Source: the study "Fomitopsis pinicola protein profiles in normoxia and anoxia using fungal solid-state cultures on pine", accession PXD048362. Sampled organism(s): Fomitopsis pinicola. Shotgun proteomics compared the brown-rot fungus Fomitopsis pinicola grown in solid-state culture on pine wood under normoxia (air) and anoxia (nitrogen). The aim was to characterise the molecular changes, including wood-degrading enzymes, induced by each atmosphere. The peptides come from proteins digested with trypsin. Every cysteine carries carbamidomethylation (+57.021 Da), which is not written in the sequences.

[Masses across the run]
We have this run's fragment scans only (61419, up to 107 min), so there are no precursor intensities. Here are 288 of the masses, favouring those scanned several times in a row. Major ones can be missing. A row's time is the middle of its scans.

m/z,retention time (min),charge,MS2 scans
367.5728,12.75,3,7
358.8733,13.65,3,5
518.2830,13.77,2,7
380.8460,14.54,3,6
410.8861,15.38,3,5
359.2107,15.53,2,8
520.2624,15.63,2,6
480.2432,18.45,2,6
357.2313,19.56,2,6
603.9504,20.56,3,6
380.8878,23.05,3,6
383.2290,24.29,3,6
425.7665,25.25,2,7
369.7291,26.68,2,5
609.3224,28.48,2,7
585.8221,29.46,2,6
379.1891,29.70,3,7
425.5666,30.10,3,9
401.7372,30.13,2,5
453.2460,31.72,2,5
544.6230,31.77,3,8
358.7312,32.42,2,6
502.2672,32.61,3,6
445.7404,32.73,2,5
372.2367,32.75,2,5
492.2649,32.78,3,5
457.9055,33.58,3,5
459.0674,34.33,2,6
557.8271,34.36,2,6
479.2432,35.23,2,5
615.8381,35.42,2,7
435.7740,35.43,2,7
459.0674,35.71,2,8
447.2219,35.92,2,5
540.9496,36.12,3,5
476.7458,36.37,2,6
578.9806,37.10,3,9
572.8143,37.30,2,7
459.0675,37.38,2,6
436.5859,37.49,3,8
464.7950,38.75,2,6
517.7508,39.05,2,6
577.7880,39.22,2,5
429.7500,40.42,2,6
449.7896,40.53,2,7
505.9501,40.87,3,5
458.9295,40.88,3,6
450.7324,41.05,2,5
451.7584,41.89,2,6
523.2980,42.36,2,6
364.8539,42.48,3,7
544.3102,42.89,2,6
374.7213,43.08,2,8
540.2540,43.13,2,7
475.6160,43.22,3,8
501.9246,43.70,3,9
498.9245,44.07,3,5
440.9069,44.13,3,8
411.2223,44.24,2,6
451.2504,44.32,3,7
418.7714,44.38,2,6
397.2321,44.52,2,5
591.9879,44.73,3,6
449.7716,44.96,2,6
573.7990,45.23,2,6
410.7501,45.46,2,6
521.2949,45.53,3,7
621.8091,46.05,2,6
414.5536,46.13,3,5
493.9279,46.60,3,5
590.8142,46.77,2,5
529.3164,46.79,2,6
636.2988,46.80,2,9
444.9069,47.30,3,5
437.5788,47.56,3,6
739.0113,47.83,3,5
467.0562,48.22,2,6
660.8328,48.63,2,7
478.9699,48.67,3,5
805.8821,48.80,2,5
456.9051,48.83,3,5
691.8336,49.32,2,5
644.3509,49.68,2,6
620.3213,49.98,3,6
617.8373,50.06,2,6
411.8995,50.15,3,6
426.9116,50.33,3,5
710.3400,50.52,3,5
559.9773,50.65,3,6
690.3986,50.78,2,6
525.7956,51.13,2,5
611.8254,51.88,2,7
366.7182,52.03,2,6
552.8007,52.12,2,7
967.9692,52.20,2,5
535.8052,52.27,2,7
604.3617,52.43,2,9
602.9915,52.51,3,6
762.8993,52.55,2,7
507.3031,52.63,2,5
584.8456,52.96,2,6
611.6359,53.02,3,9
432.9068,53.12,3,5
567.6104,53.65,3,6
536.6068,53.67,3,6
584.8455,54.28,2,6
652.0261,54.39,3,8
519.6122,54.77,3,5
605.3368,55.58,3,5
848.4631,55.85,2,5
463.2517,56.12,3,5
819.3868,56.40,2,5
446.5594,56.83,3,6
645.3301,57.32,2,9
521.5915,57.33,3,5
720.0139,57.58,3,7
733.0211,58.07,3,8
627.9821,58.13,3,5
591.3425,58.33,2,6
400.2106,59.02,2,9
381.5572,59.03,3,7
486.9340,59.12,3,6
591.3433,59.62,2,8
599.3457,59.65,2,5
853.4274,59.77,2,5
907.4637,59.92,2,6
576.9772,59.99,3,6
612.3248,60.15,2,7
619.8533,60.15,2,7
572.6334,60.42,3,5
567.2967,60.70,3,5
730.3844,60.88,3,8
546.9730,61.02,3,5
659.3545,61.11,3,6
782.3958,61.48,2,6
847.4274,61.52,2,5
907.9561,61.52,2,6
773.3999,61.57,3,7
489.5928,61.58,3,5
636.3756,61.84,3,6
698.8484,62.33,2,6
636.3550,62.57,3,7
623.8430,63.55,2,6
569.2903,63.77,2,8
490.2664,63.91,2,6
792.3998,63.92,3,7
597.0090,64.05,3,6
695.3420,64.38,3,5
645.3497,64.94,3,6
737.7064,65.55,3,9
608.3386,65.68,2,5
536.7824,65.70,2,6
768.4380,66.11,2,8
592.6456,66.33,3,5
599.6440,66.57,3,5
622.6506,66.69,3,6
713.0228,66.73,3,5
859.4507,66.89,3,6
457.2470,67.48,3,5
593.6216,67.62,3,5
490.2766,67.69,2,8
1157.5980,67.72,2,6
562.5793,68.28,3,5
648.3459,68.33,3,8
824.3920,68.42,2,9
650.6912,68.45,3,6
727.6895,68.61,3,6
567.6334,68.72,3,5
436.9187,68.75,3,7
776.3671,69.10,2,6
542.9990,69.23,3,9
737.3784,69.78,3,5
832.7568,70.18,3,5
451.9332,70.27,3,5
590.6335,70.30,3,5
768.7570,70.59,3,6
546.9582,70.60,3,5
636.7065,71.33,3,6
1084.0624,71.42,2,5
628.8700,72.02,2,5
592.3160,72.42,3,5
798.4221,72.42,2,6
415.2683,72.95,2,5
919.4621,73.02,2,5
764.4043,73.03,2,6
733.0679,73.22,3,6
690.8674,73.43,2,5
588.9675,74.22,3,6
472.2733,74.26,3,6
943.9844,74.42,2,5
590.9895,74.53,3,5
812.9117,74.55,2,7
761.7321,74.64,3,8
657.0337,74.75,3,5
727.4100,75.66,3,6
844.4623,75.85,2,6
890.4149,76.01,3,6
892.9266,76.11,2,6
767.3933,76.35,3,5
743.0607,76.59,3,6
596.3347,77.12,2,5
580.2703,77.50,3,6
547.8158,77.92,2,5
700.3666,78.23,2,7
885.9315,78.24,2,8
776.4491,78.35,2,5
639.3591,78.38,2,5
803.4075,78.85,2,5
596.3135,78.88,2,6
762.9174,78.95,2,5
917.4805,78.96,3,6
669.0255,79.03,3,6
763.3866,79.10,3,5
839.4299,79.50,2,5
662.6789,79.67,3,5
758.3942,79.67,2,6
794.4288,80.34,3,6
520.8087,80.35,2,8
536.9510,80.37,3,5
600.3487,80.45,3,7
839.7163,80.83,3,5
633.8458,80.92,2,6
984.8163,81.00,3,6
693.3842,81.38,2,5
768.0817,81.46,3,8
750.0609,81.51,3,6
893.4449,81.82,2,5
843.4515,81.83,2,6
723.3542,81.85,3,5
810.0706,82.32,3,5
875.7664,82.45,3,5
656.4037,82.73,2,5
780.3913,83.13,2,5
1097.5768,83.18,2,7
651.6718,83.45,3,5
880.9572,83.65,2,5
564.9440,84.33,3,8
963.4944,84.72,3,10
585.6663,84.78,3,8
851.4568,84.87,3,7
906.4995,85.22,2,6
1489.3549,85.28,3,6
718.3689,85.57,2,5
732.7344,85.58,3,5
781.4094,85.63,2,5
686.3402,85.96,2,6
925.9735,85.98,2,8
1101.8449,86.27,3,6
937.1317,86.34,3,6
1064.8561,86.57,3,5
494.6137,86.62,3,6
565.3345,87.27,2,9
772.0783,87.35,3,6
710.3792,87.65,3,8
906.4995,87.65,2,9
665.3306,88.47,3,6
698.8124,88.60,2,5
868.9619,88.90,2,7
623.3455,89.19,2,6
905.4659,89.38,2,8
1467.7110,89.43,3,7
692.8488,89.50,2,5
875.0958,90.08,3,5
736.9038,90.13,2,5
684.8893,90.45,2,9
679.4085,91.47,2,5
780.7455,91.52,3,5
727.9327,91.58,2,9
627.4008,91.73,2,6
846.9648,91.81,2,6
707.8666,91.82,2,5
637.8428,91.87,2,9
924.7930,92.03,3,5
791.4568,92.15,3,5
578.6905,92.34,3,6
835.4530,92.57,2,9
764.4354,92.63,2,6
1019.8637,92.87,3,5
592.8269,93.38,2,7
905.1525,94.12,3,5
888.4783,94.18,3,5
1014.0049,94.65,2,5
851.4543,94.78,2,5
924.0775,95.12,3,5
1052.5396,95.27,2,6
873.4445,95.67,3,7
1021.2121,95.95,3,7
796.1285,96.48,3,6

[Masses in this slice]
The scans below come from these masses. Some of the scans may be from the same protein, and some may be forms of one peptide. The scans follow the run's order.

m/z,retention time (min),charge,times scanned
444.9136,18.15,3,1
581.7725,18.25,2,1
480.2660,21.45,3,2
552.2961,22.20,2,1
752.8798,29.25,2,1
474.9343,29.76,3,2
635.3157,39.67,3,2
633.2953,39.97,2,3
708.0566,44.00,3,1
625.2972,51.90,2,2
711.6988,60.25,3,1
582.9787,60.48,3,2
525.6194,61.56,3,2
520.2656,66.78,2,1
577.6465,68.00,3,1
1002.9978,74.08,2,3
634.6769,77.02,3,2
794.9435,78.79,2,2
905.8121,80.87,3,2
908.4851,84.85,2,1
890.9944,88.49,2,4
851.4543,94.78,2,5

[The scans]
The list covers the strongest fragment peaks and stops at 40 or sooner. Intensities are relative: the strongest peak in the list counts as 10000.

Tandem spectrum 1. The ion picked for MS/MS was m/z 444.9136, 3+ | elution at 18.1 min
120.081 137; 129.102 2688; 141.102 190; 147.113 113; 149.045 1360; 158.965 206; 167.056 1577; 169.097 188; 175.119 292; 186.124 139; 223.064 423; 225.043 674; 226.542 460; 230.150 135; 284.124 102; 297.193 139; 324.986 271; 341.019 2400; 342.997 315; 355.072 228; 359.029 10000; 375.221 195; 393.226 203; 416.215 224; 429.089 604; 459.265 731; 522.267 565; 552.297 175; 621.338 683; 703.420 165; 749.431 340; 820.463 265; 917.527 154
Leading candidate: TKADPAKVEAFR, 99%
From: Phosphoglycerate kinase (FOMPIDRAFT_1029596, S8EB38, Fomitopsis schrenkii)
Marked peaks:
459.265	y8++
621.338	y5
522.267	y4
749.431	y6
175.119	y1
820.463	y7
416.215	b4
393.226	y3
375.221	y6++
552.297	y10++
917.527	y8
120.081	imm(F)
230.150	b2

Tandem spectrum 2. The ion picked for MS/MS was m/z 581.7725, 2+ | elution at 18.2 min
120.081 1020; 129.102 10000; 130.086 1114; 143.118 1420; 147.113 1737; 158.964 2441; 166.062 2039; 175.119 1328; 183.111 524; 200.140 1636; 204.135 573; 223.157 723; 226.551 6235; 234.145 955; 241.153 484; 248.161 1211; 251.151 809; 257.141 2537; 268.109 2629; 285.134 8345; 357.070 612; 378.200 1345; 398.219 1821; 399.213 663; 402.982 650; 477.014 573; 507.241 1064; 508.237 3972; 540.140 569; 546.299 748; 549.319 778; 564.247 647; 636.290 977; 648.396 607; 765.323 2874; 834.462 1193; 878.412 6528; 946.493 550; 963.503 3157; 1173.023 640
Leading candidate: FHIEEEGSSK, 99%
From: Phosphoglycerate kinase (FOMPIDRAFT_1029596, S8EB38, Fomitopsis schrenkii)
Marked peaks:
129.102	y1-H2O
285.134	b2
878.412	y8
508.237	y9++
765.323	y7
257.141	a2
398.219	b3
147.113	y1
378.200	y4
130.086	y1-NH3
507.241	y5
120.081	imm(F)
636.290	y6
234.145	y2
251.151	int HI
223.157	int HI-CO

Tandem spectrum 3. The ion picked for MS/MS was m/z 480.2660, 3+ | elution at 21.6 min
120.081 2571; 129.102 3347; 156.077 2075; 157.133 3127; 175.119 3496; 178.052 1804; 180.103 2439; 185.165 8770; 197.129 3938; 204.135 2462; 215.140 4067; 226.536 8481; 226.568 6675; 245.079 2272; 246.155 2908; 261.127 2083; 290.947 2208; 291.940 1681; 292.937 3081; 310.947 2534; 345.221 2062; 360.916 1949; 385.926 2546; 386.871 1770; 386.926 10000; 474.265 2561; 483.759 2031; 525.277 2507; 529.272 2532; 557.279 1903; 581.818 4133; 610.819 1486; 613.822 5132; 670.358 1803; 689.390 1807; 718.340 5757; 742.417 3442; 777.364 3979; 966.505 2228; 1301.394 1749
Leading candidate: VILM[Oxidation]SHLGRPDGK, 99%
From: Phosphoglycerate kinase (FOMPIDRAFT_1029596, S8EB38, Fomitopsis schrenkii)
Marked peaks:
185.165	a2
613.822	y11++
581.818	y11-CH4SO++
742.417	y7
129.102	y1-H2O
474.265	p-H2O+++
525.277	y10-CH4SO++
204.135	y2
966.505	y9
483.759	y9++
557.279	y10++
670.358	y12++

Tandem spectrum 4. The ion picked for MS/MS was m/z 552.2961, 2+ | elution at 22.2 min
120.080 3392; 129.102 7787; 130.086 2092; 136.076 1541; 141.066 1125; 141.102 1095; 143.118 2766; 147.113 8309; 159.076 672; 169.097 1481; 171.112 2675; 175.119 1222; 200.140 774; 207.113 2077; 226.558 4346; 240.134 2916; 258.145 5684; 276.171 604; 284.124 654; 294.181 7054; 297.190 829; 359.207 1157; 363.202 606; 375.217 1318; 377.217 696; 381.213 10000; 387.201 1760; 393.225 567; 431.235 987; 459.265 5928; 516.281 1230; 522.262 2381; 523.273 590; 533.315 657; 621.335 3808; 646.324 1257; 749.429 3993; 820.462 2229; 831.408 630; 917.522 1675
Relative to scan 1, the neutral mass is about 229.14 Da lighter. The peaks in common include scan 1's y3, y4, y5, y6, y6++, y7, y8 and y8++.
Leading candidate: ADPAKVEAFR, 99%
From: Phosphoglycerate kinase (FOMPIDRAFT_1029596, S8EB38, Fomitopsis schrenkii)
Marked peaks:
459.265	y8++
749.429	y6
621.335	y5
120.080	imm(F)
522.262	y4
820.462	y7
917.522	y8
375.217	y6++
175.119	y1
297.190	int PAK
159.076	a2
284.124	b3
393.225	y3

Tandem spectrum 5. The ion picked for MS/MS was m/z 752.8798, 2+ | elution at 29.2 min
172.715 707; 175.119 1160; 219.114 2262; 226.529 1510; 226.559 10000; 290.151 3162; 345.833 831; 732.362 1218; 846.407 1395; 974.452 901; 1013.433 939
Leading candidate: AFALQQNASGAAGGNK, 90%
From: histidine--tRNA ligase (FOMPIDRAFT_1127716, S8DXN9, Fomitopsis schrenkii)
Marked peaks:
290.151	b3
219.114	b2
846.407	y10
732.362	y9

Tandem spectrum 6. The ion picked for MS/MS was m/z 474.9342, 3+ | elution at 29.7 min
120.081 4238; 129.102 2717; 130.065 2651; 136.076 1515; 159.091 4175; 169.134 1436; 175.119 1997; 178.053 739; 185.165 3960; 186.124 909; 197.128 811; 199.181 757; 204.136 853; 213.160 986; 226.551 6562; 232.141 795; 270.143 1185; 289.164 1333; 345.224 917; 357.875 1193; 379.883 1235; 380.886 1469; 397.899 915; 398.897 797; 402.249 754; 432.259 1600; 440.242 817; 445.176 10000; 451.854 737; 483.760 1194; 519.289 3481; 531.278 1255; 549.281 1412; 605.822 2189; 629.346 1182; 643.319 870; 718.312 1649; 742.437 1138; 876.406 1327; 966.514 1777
Relative to scan 3, the neutral mass is about 16.00 Da lighter. Shared peaks include scan 3's y2, y9 and y9++. Moved by the same mass, divided by the ion's charge: scan 3's y10++ to 549.281, y11++ to 605.822.
Leading candidate: VILMSHLGRPDGK, 99%
From: Phosphoglycerate kinase (FOMPIDRAFT_1029596, S8EB38, Fomitopsis schrenkii)
Marked peaks:
185.165	a2
129.102	y1-H2O
605.822	y11++
966.514	y9
549.281	y10++
483.760	y9++
213.160	b2
186.124	y2-H2O
204.136	y2
440.242	y8++

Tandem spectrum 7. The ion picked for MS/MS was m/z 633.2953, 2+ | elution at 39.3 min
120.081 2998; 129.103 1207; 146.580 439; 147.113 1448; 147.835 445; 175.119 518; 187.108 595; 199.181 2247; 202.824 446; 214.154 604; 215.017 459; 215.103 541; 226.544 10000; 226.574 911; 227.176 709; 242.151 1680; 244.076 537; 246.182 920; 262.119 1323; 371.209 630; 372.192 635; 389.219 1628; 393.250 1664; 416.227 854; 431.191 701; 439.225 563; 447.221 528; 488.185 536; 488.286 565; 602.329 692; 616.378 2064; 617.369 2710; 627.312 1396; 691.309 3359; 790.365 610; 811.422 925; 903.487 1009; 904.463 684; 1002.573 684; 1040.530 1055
Leading candidate: VDFNVPM[Oxidation]QDGK, 99%
From: Phosphoglycerate kinase (FOMPIDRAFT_1029596, S8EB38, Fomitopsis schrenkii)
Marked peaks:
691.309	y6
120.081	imm(F)
147.113	y1
627.312	y6-CH4SO
129.103	y1-H2O
187.108	a2
215.103	b2
447.221	y4

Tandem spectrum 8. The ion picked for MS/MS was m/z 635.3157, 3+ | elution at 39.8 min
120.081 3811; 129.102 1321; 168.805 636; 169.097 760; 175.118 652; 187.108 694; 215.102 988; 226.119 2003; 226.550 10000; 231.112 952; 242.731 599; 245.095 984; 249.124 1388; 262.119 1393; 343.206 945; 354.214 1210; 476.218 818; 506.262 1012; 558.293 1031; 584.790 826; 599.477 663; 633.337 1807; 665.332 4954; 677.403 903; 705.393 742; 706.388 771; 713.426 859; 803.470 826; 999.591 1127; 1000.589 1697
Leading candidate: VDFNVPM[Oxidation]QDGKVTNPAR, 90%
From: Phosphoglycerate kinase (FOMPIDRAFT_1029596, S8EB38, Fomitopsis schrenkii)
Marked peaks:
665.332	y12++
120.081	imm(F)
558.293	y5
215.102	b2
343.206	y3
476.218	b4
187.108	a2
175.118	y1

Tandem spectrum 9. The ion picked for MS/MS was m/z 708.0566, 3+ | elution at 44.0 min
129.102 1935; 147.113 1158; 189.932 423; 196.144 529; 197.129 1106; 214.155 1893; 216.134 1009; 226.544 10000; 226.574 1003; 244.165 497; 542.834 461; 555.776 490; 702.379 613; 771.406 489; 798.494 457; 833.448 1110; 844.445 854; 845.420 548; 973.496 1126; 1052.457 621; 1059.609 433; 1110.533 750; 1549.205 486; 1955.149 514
Leading candidate: QISKPVIFVHESVGPEVEK, 90%
From: Phosphoglycerate kinase (FOMPIDRAFT_1029596, S8EB38, Fomitopsis schrenkii)
Marked peaks:
129.102	y1-H2O
214.155	a2
147.113	y1
973.496	y9
833.448	y15++
844.445	y8
1110.533	y10
702.379	p-NH3+++
555.776	y10++

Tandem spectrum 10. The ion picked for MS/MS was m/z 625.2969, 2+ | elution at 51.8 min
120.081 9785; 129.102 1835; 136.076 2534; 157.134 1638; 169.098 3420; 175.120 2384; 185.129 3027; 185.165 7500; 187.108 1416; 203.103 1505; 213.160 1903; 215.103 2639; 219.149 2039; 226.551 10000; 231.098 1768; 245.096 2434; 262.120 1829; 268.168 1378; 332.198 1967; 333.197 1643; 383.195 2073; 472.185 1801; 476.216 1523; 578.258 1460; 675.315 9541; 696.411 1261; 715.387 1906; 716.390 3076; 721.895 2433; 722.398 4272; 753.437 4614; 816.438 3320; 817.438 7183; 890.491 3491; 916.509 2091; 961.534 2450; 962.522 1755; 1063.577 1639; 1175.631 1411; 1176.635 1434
Leading candidate: VDFNVPMQDGK, 90%
From: Phosphoglycerate kinase (FOMPIDRAFT_1029596, S8EB38, Fomitopsis schrenkii)
Marked peaks:
120.081	imm(F)
675.315	y6
215.103	b2
129.102	y1-H2O
472.185	int PMQD
476.216	b4
578.258	y5
187.108	a2

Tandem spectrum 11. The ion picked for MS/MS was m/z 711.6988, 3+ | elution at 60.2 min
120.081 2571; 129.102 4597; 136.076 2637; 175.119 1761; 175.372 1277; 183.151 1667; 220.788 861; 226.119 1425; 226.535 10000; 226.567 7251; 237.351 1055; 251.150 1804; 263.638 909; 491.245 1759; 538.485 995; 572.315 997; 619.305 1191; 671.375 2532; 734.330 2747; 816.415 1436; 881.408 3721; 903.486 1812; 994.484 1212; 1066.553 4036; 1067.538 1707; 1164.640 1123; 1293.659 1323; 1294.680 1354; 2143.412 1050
Leading candidate: KTLDNVPIGNSLFDQAGSEK, 90%
From: Phosphoglycerate kinase (FOMPIDRAFT_1029596, S8EB38, Fomitopsis schrenkii)
Marked peaks:
129.102	y1-H2O
881.408	y8
734.330	y7
120.081	imm(F)
671.375	b6
491.245	y5
994.484	y9
619.305	y6

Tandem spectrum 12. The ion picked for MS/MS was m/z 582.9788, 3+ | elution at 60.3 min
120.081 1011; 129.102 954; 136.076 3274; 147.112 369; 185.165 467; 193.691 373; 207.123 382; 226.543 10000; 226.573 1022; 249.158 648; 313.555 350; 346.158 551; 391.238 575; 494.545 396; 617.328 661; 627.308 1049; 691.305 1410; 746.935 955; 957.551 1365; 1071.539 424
Leading candidate: VLIRVDFNVPM[Oxidation]QDGK, 60%
From: Phosphoglycerate kinase (FOMPIDRAFT_1029596, S8EB38, Fomitopsis schrenkii), if the peptide is right
Marked peaks:
691.305	y6
957.551	b8
627.308	y6-CH4SO
120.081	imm(F)
129.102	y1-H2O
346.158	y6++
185.165	a2
147.112	y1

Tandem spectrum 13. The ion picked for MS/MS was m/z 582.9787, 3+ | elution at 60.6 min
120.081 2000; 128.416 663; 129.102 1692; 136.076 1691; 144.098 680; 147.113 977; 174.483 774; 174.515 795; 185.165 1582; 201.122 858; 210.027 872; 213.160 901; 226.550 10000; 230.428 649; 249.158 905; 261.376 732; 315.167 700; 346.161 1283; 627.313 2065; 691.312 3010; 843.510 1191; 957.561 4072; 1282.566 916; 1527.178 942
Leading candidate: VLIRVDFNVPM[Oxidation]QDGK, 90%
From: Phosphoglycerate kinase (FOMPIDRAFT_1029596, S8EB38, Fomitopsis schrenkii)
Marked peaks:
957.561	b8
691.312	y6
627.313	y6-CH4SO
120.081	imm(F)
129.102	y1-H2O
185.165	a2
346.161	y6++
843.510	b7
147.113	y1
213.160	b2

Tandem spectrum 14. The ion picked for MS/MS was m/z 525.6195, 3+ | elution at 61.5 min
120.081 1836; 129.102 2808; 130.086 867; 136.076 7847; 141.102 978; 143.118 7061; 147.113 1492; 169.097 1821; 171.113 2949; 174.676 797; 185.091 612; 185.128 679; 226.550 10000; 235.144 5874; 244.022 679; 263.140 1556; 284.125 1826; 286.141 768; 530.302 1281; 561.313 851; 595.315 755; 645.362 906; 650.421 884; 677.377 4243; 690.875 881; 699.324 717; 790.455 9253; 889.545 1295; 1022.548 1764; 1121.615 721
Leading candidate: GLDPAVADKIGEYVK, 90%
From: histidine--tRNA ligase (FOMPIDRAFT_1127716, S8DXN9, Fomitopsis schrenkii)
Marked peaks:
136.076	imm(Y)
143.118	a2
171.113	b2
129.102	y1-H2O
284.125	int DPA
1022.548	y9
147.113	y1
645.362	y12++
130.086	y1-NH3
561.313	y10++
286.141	b3
595.315	y5
1121.615	y10

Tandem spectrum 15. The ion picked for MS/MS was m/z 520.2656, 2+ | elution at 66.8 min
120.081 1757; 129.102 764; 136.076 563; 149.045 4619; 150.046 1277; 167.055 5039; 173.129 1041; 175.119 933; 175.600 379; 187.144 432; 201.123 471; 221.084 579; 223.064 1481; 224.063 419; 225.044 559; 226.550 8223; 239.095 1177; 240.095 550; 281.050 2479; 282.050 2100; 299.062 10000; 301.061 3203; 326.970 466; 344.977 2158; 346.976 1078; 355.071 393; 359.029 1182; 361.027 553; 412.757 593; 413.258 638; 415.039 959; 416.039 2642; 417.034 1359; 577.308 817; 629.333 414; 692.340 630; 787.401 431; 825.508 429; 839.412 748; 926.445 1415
Leading candidate: LSFDMSLAR, 90%
From: histidine--tRNA ligase (FOMPIDRAFT_1127716, S8DXN9, Fomitopsis schrenkii)
Marked peaks:
120.081	imm(F)
926.445	y8
173.129	a2
175.119	y1
577.308	y5
839.412	y7
692.340	y6
201.123	b2

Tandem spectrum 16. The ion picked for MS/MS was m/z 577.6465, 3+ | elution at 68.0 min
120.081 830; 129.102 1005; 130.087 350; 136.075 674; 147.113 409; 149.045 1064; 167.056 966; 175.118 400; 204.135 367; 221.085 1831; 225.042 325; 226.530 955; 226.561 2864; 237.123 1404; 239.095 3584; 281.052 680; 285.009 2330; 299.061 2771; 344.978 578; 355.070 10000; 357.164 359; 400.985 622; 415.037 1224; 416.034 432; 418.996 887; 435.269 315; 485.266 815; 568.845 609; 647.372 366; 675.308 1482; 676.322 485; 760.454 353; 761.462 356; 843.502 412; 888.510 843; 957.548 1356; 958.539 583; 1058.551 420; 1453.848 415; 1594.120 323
Relative to scan 13, the neutral mass is about 16.00 Da lighter. Recurring here: that scan's b7, b8 and y1. Shifted by that mass: scan 13's y6 to 675.308.
Leading candidate: VLIRVDFNVPMQDGK, 90%
From: Phosphoglycerate kinase (FOMPIDRAFT_1029596, S8EB38, Fomitopsis schrenkii)
Marked peaks:
675.308	y6
957.548	b8
129.102	y1-H2O
120.081	imm(F)
843.502	b7
147.113	y1
204.135	y2
130.087	y1-NH3

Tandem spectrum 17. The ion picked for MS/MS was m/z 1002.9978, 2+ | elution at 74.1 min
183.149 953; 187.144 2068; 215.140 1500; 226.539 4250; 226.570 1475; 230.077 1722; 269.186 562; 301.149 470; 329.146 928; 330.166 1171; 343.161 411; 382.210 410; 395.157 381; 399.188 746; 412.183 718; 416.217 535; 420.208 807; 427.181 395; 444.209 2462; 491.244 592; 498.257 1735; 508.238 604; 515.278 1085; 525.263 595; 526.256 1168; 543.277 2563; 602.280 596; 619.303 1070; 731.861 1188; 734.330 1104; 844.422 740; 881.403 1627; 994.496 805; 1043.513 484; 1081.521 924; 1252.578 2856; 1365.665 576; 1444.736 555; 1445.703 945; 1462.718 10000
Relative to scan 11, this peptide measures about 128.09 Da lighter. Recurring here: that scan's y5, y6, y7, y8 and y9. Moved by the same mass: scan 11's b6 to 543.277 (b5 here).
Leading candidate: TLDNVPIGNSLFDQAGSEK, 99%
From: Phosphoglycerate kinase (FOMPIDRAFT_1029596, S8EB38, Fomitopsis schrenkii)
Marked peaks:
1462.718	y14
1252.578	y12
543.277	b5
444.209	b4
187.144	a2
230.077	int DN
881.403	y8
215.140	b2
731.861	y14++
330.166	b3
526.256	b5-NH3
734.330	y7
619.303	y6
1445.703	y14-NH3
329.146	int DNV
1081.521	y10
420.208	y4
994.496	y9
602.280	y6-NH3
525.263	b5-H2O
491.244	y5
1365.665	y13
416.217	a4
343.161	int LDN
382.210	int PIGN
427.181	b4-NH3

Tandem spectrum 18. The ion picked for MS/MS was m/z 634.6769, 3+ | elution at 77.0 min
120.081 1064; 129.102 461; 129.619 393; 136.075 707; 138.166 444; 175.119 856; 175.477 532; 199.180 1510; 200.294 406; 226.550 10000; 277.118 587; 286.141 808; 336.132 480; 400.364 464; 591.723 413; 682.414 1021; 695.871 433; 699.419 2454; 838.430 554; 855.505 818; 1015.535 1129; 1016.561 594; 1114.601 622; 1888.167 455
Leading candidate: ILDGIFEVCGVPADKIR, 90%
From: histidine--tRNA ligase (FOMPIDRAFT_1127716, S8DXN9, Fomitopsis schrenkii)
Marked peaks:
699.419	y6
199.180	a2
1015.535	y9
120.081	imm(F)
175.119	y1
855.505	y8
286.141	int LDG
1114.601	y10
838.430	y15++
695.871	y12++

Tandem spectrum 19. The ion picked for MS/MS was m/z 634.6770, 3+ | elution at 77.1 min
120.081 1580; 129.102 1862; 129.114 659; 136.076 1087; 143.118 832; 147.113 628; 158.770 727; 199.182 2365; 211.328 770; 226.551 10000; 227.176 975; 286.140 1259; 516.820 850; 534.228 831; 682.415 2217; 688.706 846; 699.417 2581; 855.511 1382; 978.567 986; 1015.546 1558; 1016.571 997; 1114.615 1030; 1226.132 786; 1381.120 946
Same precursor as scan 18 and at about the same time. Shared peaks include that scan's y6, y8, y9 and y10.
Leading candidate: ILDGIFEVCGVPADKIR, 90%
From: histidine--tRNA ligase (FOMPIDRAFT_1127716, S8DXN9, Fomitopsis schrenkii)
Marked peaks:
699.417	y6
199.182	a2
120.081	imm(F)
1015.546	y9
855.511	y8
286.140	int LDG
1114.615	y10
227.176	b2
129.114	imm(R)

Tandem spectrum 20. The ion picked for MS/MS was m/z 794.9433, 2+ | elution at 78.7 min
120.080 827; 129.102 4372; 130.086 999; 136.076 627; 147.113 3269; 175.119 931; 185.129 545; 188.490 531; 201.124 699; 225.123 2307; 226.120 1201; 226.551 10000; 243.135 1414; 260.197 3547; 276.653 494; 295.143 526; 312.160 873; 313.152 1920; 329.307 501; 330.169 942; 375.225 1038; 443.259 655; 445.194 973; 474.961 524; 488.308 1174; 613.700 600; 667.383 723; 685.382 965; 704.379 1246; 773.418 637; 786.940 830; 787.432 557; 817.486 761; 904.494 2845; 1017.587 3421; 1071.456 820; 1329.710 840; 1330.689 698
Leading candidate: [Acetyl]-SLSNKLSITDLDLK, 99%
From: Phosphoglycerate kinase (FOMPIDRAFT_1029596, S8EB38, Fomitopsis schrenkii)
Marked peaks:
129.102	y1-H2O
260.197	y2
1017.587	y9
147.113	y1
904.494	y8
225.123	b2-H2O
243.135	b2
704.379	y6
488.308	y4
375.225	y3
130.086	y1-NH3
445.194	int TDLD
685.382	b6
330.169	b3
312.160	b3-H2O
1329.710	b12
667.383	b6-H2O
201.124	int LS
443.259	b8++

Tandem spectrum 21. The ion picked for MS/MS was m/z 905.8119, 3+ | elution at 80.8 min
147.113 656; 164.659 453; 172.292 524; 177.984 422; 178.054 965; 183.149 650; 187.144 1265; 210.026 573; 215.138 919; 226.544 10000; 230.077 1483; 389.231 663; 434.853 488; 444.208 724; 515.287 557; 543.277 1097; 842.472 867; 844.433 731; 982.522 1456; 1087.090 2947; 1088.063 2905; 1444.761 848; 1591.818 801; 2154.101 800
Compared with scan 17, the neutral mass is about 710.43 Da heavier. The peaks in common include that scan's b2, b4 and b5. Moved by the same mass: that scan's y7 to 1444.761 (y14 here), y8 to 1591.818 (y15 here).
Leading candidate: TLDNVPIGNSLFDQAGSEKVGALIEK, 60%
From: Phosphoglycerate kinase (FOMPIDRAFT_1029596, S8EB38, Fomitopsis schrenkii), if the peptide is right
Marked peaks:
187.144	a2
543.277	b5
215.138	b2
1444.761	y14
1591.818	y15
444.208	b4
147.113	y1

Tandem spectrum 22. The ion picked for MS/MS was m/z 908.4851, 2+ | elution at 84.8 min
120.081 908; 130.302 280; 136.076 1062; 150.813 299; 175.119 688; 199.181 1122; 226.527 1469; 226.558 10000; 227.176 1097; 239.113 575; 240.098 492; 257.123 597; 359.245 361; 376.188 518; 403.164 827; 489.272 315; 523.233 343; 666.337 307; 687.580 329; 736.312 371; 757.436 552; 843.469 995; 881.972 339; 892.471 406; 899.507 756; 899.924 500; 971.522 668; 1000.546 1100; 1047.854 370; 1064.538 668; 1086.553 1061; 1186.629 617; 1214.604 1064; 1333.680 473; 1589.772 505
Leading candidate: LIFDLQDQGGEQLALR, 99%
From: histidine--tRNA ligase (FOMPIDRAFT_1127716, S8DXN9, Fomitopsis schrenkii)
Marked peaks:
199.181	a2
227.176	b2
1214.604	y11
1086.553	y10
843.469	y8
120.081	imm(F)
175.119	y1
971.522	y9
376.188	int IFD
1589.772	y14
359.245	y3
489.272	b4

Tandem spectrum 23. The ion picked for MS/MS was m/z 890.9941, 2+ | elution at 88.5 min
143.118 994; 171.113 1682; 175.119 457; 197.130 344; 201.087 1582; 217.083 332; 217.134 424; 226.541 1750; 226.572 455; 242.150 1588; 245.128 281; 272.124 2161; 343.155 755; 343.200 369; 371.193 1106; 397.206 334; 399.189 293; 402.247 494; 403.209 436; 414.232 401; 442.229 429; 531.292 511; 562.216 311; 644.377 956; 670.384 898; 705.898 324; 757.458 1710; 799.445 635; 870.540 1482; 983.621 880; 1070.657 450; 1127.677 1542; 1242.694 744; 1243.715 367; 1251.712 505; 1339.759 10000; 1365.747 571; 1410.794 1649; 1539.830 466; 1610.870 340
Leading candidate: AVAEAPDGSLILLENLR, 99%
From: Phosphoglycerate kinase (FOMPIDRAFT_1029596, S8EB38, Fomitopsis schrenkii)
Marked peaks:
1339.759	y12
272.124	int AEA
757.458	y6
171.113	b2
1410.794	y13
242.150	b3
201.087	int AE
1127.677	y10
870.540	y7
371.193	b4
143.118	a2
644.377	y5
670.384	y12++
983.621	y8
1242.694	y11
531.292	y4
402.247	y3
1539.830	y14
175.119	y1
1070.657	y9
442.229	b5
414.232	a5
343.200	a4
1610.870	y15
705.898	y13++

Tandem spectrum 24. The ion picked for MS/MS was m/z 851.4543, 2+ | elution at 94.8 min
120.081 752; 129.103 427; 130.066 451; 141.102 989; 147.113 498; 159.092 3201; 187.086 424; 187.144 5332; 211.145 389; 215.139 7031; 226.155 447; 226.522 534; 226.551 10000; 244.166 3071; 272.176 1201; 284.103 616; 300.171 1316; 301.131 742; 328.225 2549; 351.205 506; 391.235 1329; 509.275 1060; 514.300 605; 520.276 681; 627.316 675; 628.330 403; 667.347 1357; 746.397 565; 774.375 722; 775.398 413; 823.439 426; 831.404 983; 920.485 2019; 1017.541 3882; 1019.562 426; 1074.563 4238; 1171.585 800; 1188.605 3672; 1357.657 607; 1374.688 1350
Leading candidate: TILWNGPPGVFEFPK, 99%
From: Phosphoglycerate kinase (FOMPIDRAFT_1029596, S8EB38, Fomitopsis schrenkii)
Marked peaks:
215.139	b2
187.144	a2
1074.563	y10
1017.541	y9
1188.605	y11
159.092	imm(W)
244.166	y2
328.225	b3
920.485	y8
667.347	y5
1374.688	y12
391.235	y3
300.171	int LW
272.176	int LW-CO
509.275	y9++
1171.585	y11-NH3
120.081	imm(F)
301.131	int WN
520.276	y4
627.316	int PPGVFE
1357.657	y12-NH3
514.300	b4
351.205	int PPGV
147.113	y1
226.155	y2-H2O
129.103	y1-H2O
823.439	y7

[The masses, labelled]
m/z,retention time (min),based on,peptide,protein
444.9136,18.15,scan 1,TKADPAKVEAFR,Phosphoglycerate kinase (S8EB38)
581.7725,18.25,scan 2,FHIEEEGSSK,Phosphoglycerate kinase (S8EB38)
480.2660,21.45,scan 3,VILM[Oxidation]SHLGRPDGK,Phosphoglycerate kinase (S8EB38)
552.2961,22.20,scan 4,ADPAKVEAFR,Phosphoglycerate kinase (S8EB38)
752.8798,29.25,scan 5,AFALQQNASGAAGGNK,histidine--tRNA ligase (S8DXN9)
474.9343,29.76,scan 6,VILMSHLGRPDGK,Phosphoglycerate kinase (S8EB38)
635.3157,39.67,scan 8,VDFNVPM[Oxidation]QDGKVTNPAR,Phosphoglycerate kinase (S8EB38)
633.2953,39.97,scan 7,VDFNVPM[Oxidation]QDGK,Phosphoglycerate kinase (S8EB38)
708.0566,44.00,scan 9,QISKPVIFVHESVGPEVEK,Phosphoglycerate kinase (S8EB38)
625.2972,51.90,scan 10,VDFNVPMQDGK,Phosphoglycerate kinase (S8EB38)
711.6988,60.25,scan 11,KTLDNVPIGNSLFDQAGSEK,Phosphoglycerate kinase (S8EB38)
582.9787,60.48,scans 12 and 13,VLIRVDFNVPM[Oxidation]QDGK,Phosphoglycerate kinase (S8EB38)
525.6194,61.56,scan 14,GLDPAVADKIGEYVK,histidine--tRNA ligase (S8DXN9)
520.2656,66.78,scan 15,LSFDMSLAR,histidine--tRNA ligase (S8DXN9)
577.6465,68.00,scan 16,VLIRVDFNVPMQDGK,Phosphoglycerate kinase (S8EB38)
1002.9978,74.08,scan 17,TLDNVPIGNSLFDQAGSEK,Phosphoglycerate kinase (S8EB38)
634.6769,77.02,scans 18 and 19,ILDGIFEVCGVPADKIR,histidine--tRNA ligase (S8DXN9)
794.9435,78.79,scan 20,[Acetyl]-SLSNKLSITDLDLK,Phosphoglycerate kinase (S8EB38)
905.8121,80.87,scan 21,TLDNVPIGNSLFDQAGSEKVGALIEK (uncertain),"Phosphoglycerate kinase (S8EB38), if the peptide is right"
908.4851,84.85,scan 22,LIFDLQDQGGEQLALR,histidine--tRNA ligase (S8DXN9)
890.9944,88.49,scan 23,AVAEAPDGSLILLENLR,Phosphoglycerate kinase (S8EB38)
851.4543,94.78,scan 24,TILWNGPPGVFEFPK,Phosphoglycerate kinase (S8EB38)

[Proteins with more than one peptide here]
- Scans 1, 2, 3, 4, 6, 7, 8, 9, 10, 11, 13, 16, 17, 20, 23 and 24: 13 peptides of Phosphoglycerate kinase (FOMPIDRAFT_1029596, S8EB38, Fomitopsis schrenkii). These scans cover residues 2-15, 19-39, 58-70, 87-132, 139-150, 245-264 and 332-346 of its 416 residues. Scans 12 and 21 may belong here too.
- Scans 5, 14, 15, 18, 19 and 22: 5 peptides of histidine--tRNA ligase (FOMPIDRAFT_1127716, S8DXN9, Fomitopsis schrenkii). These scans cover residues 47-62, 126-141, 231-247, 273-287 and 333-341 of its 587 residues.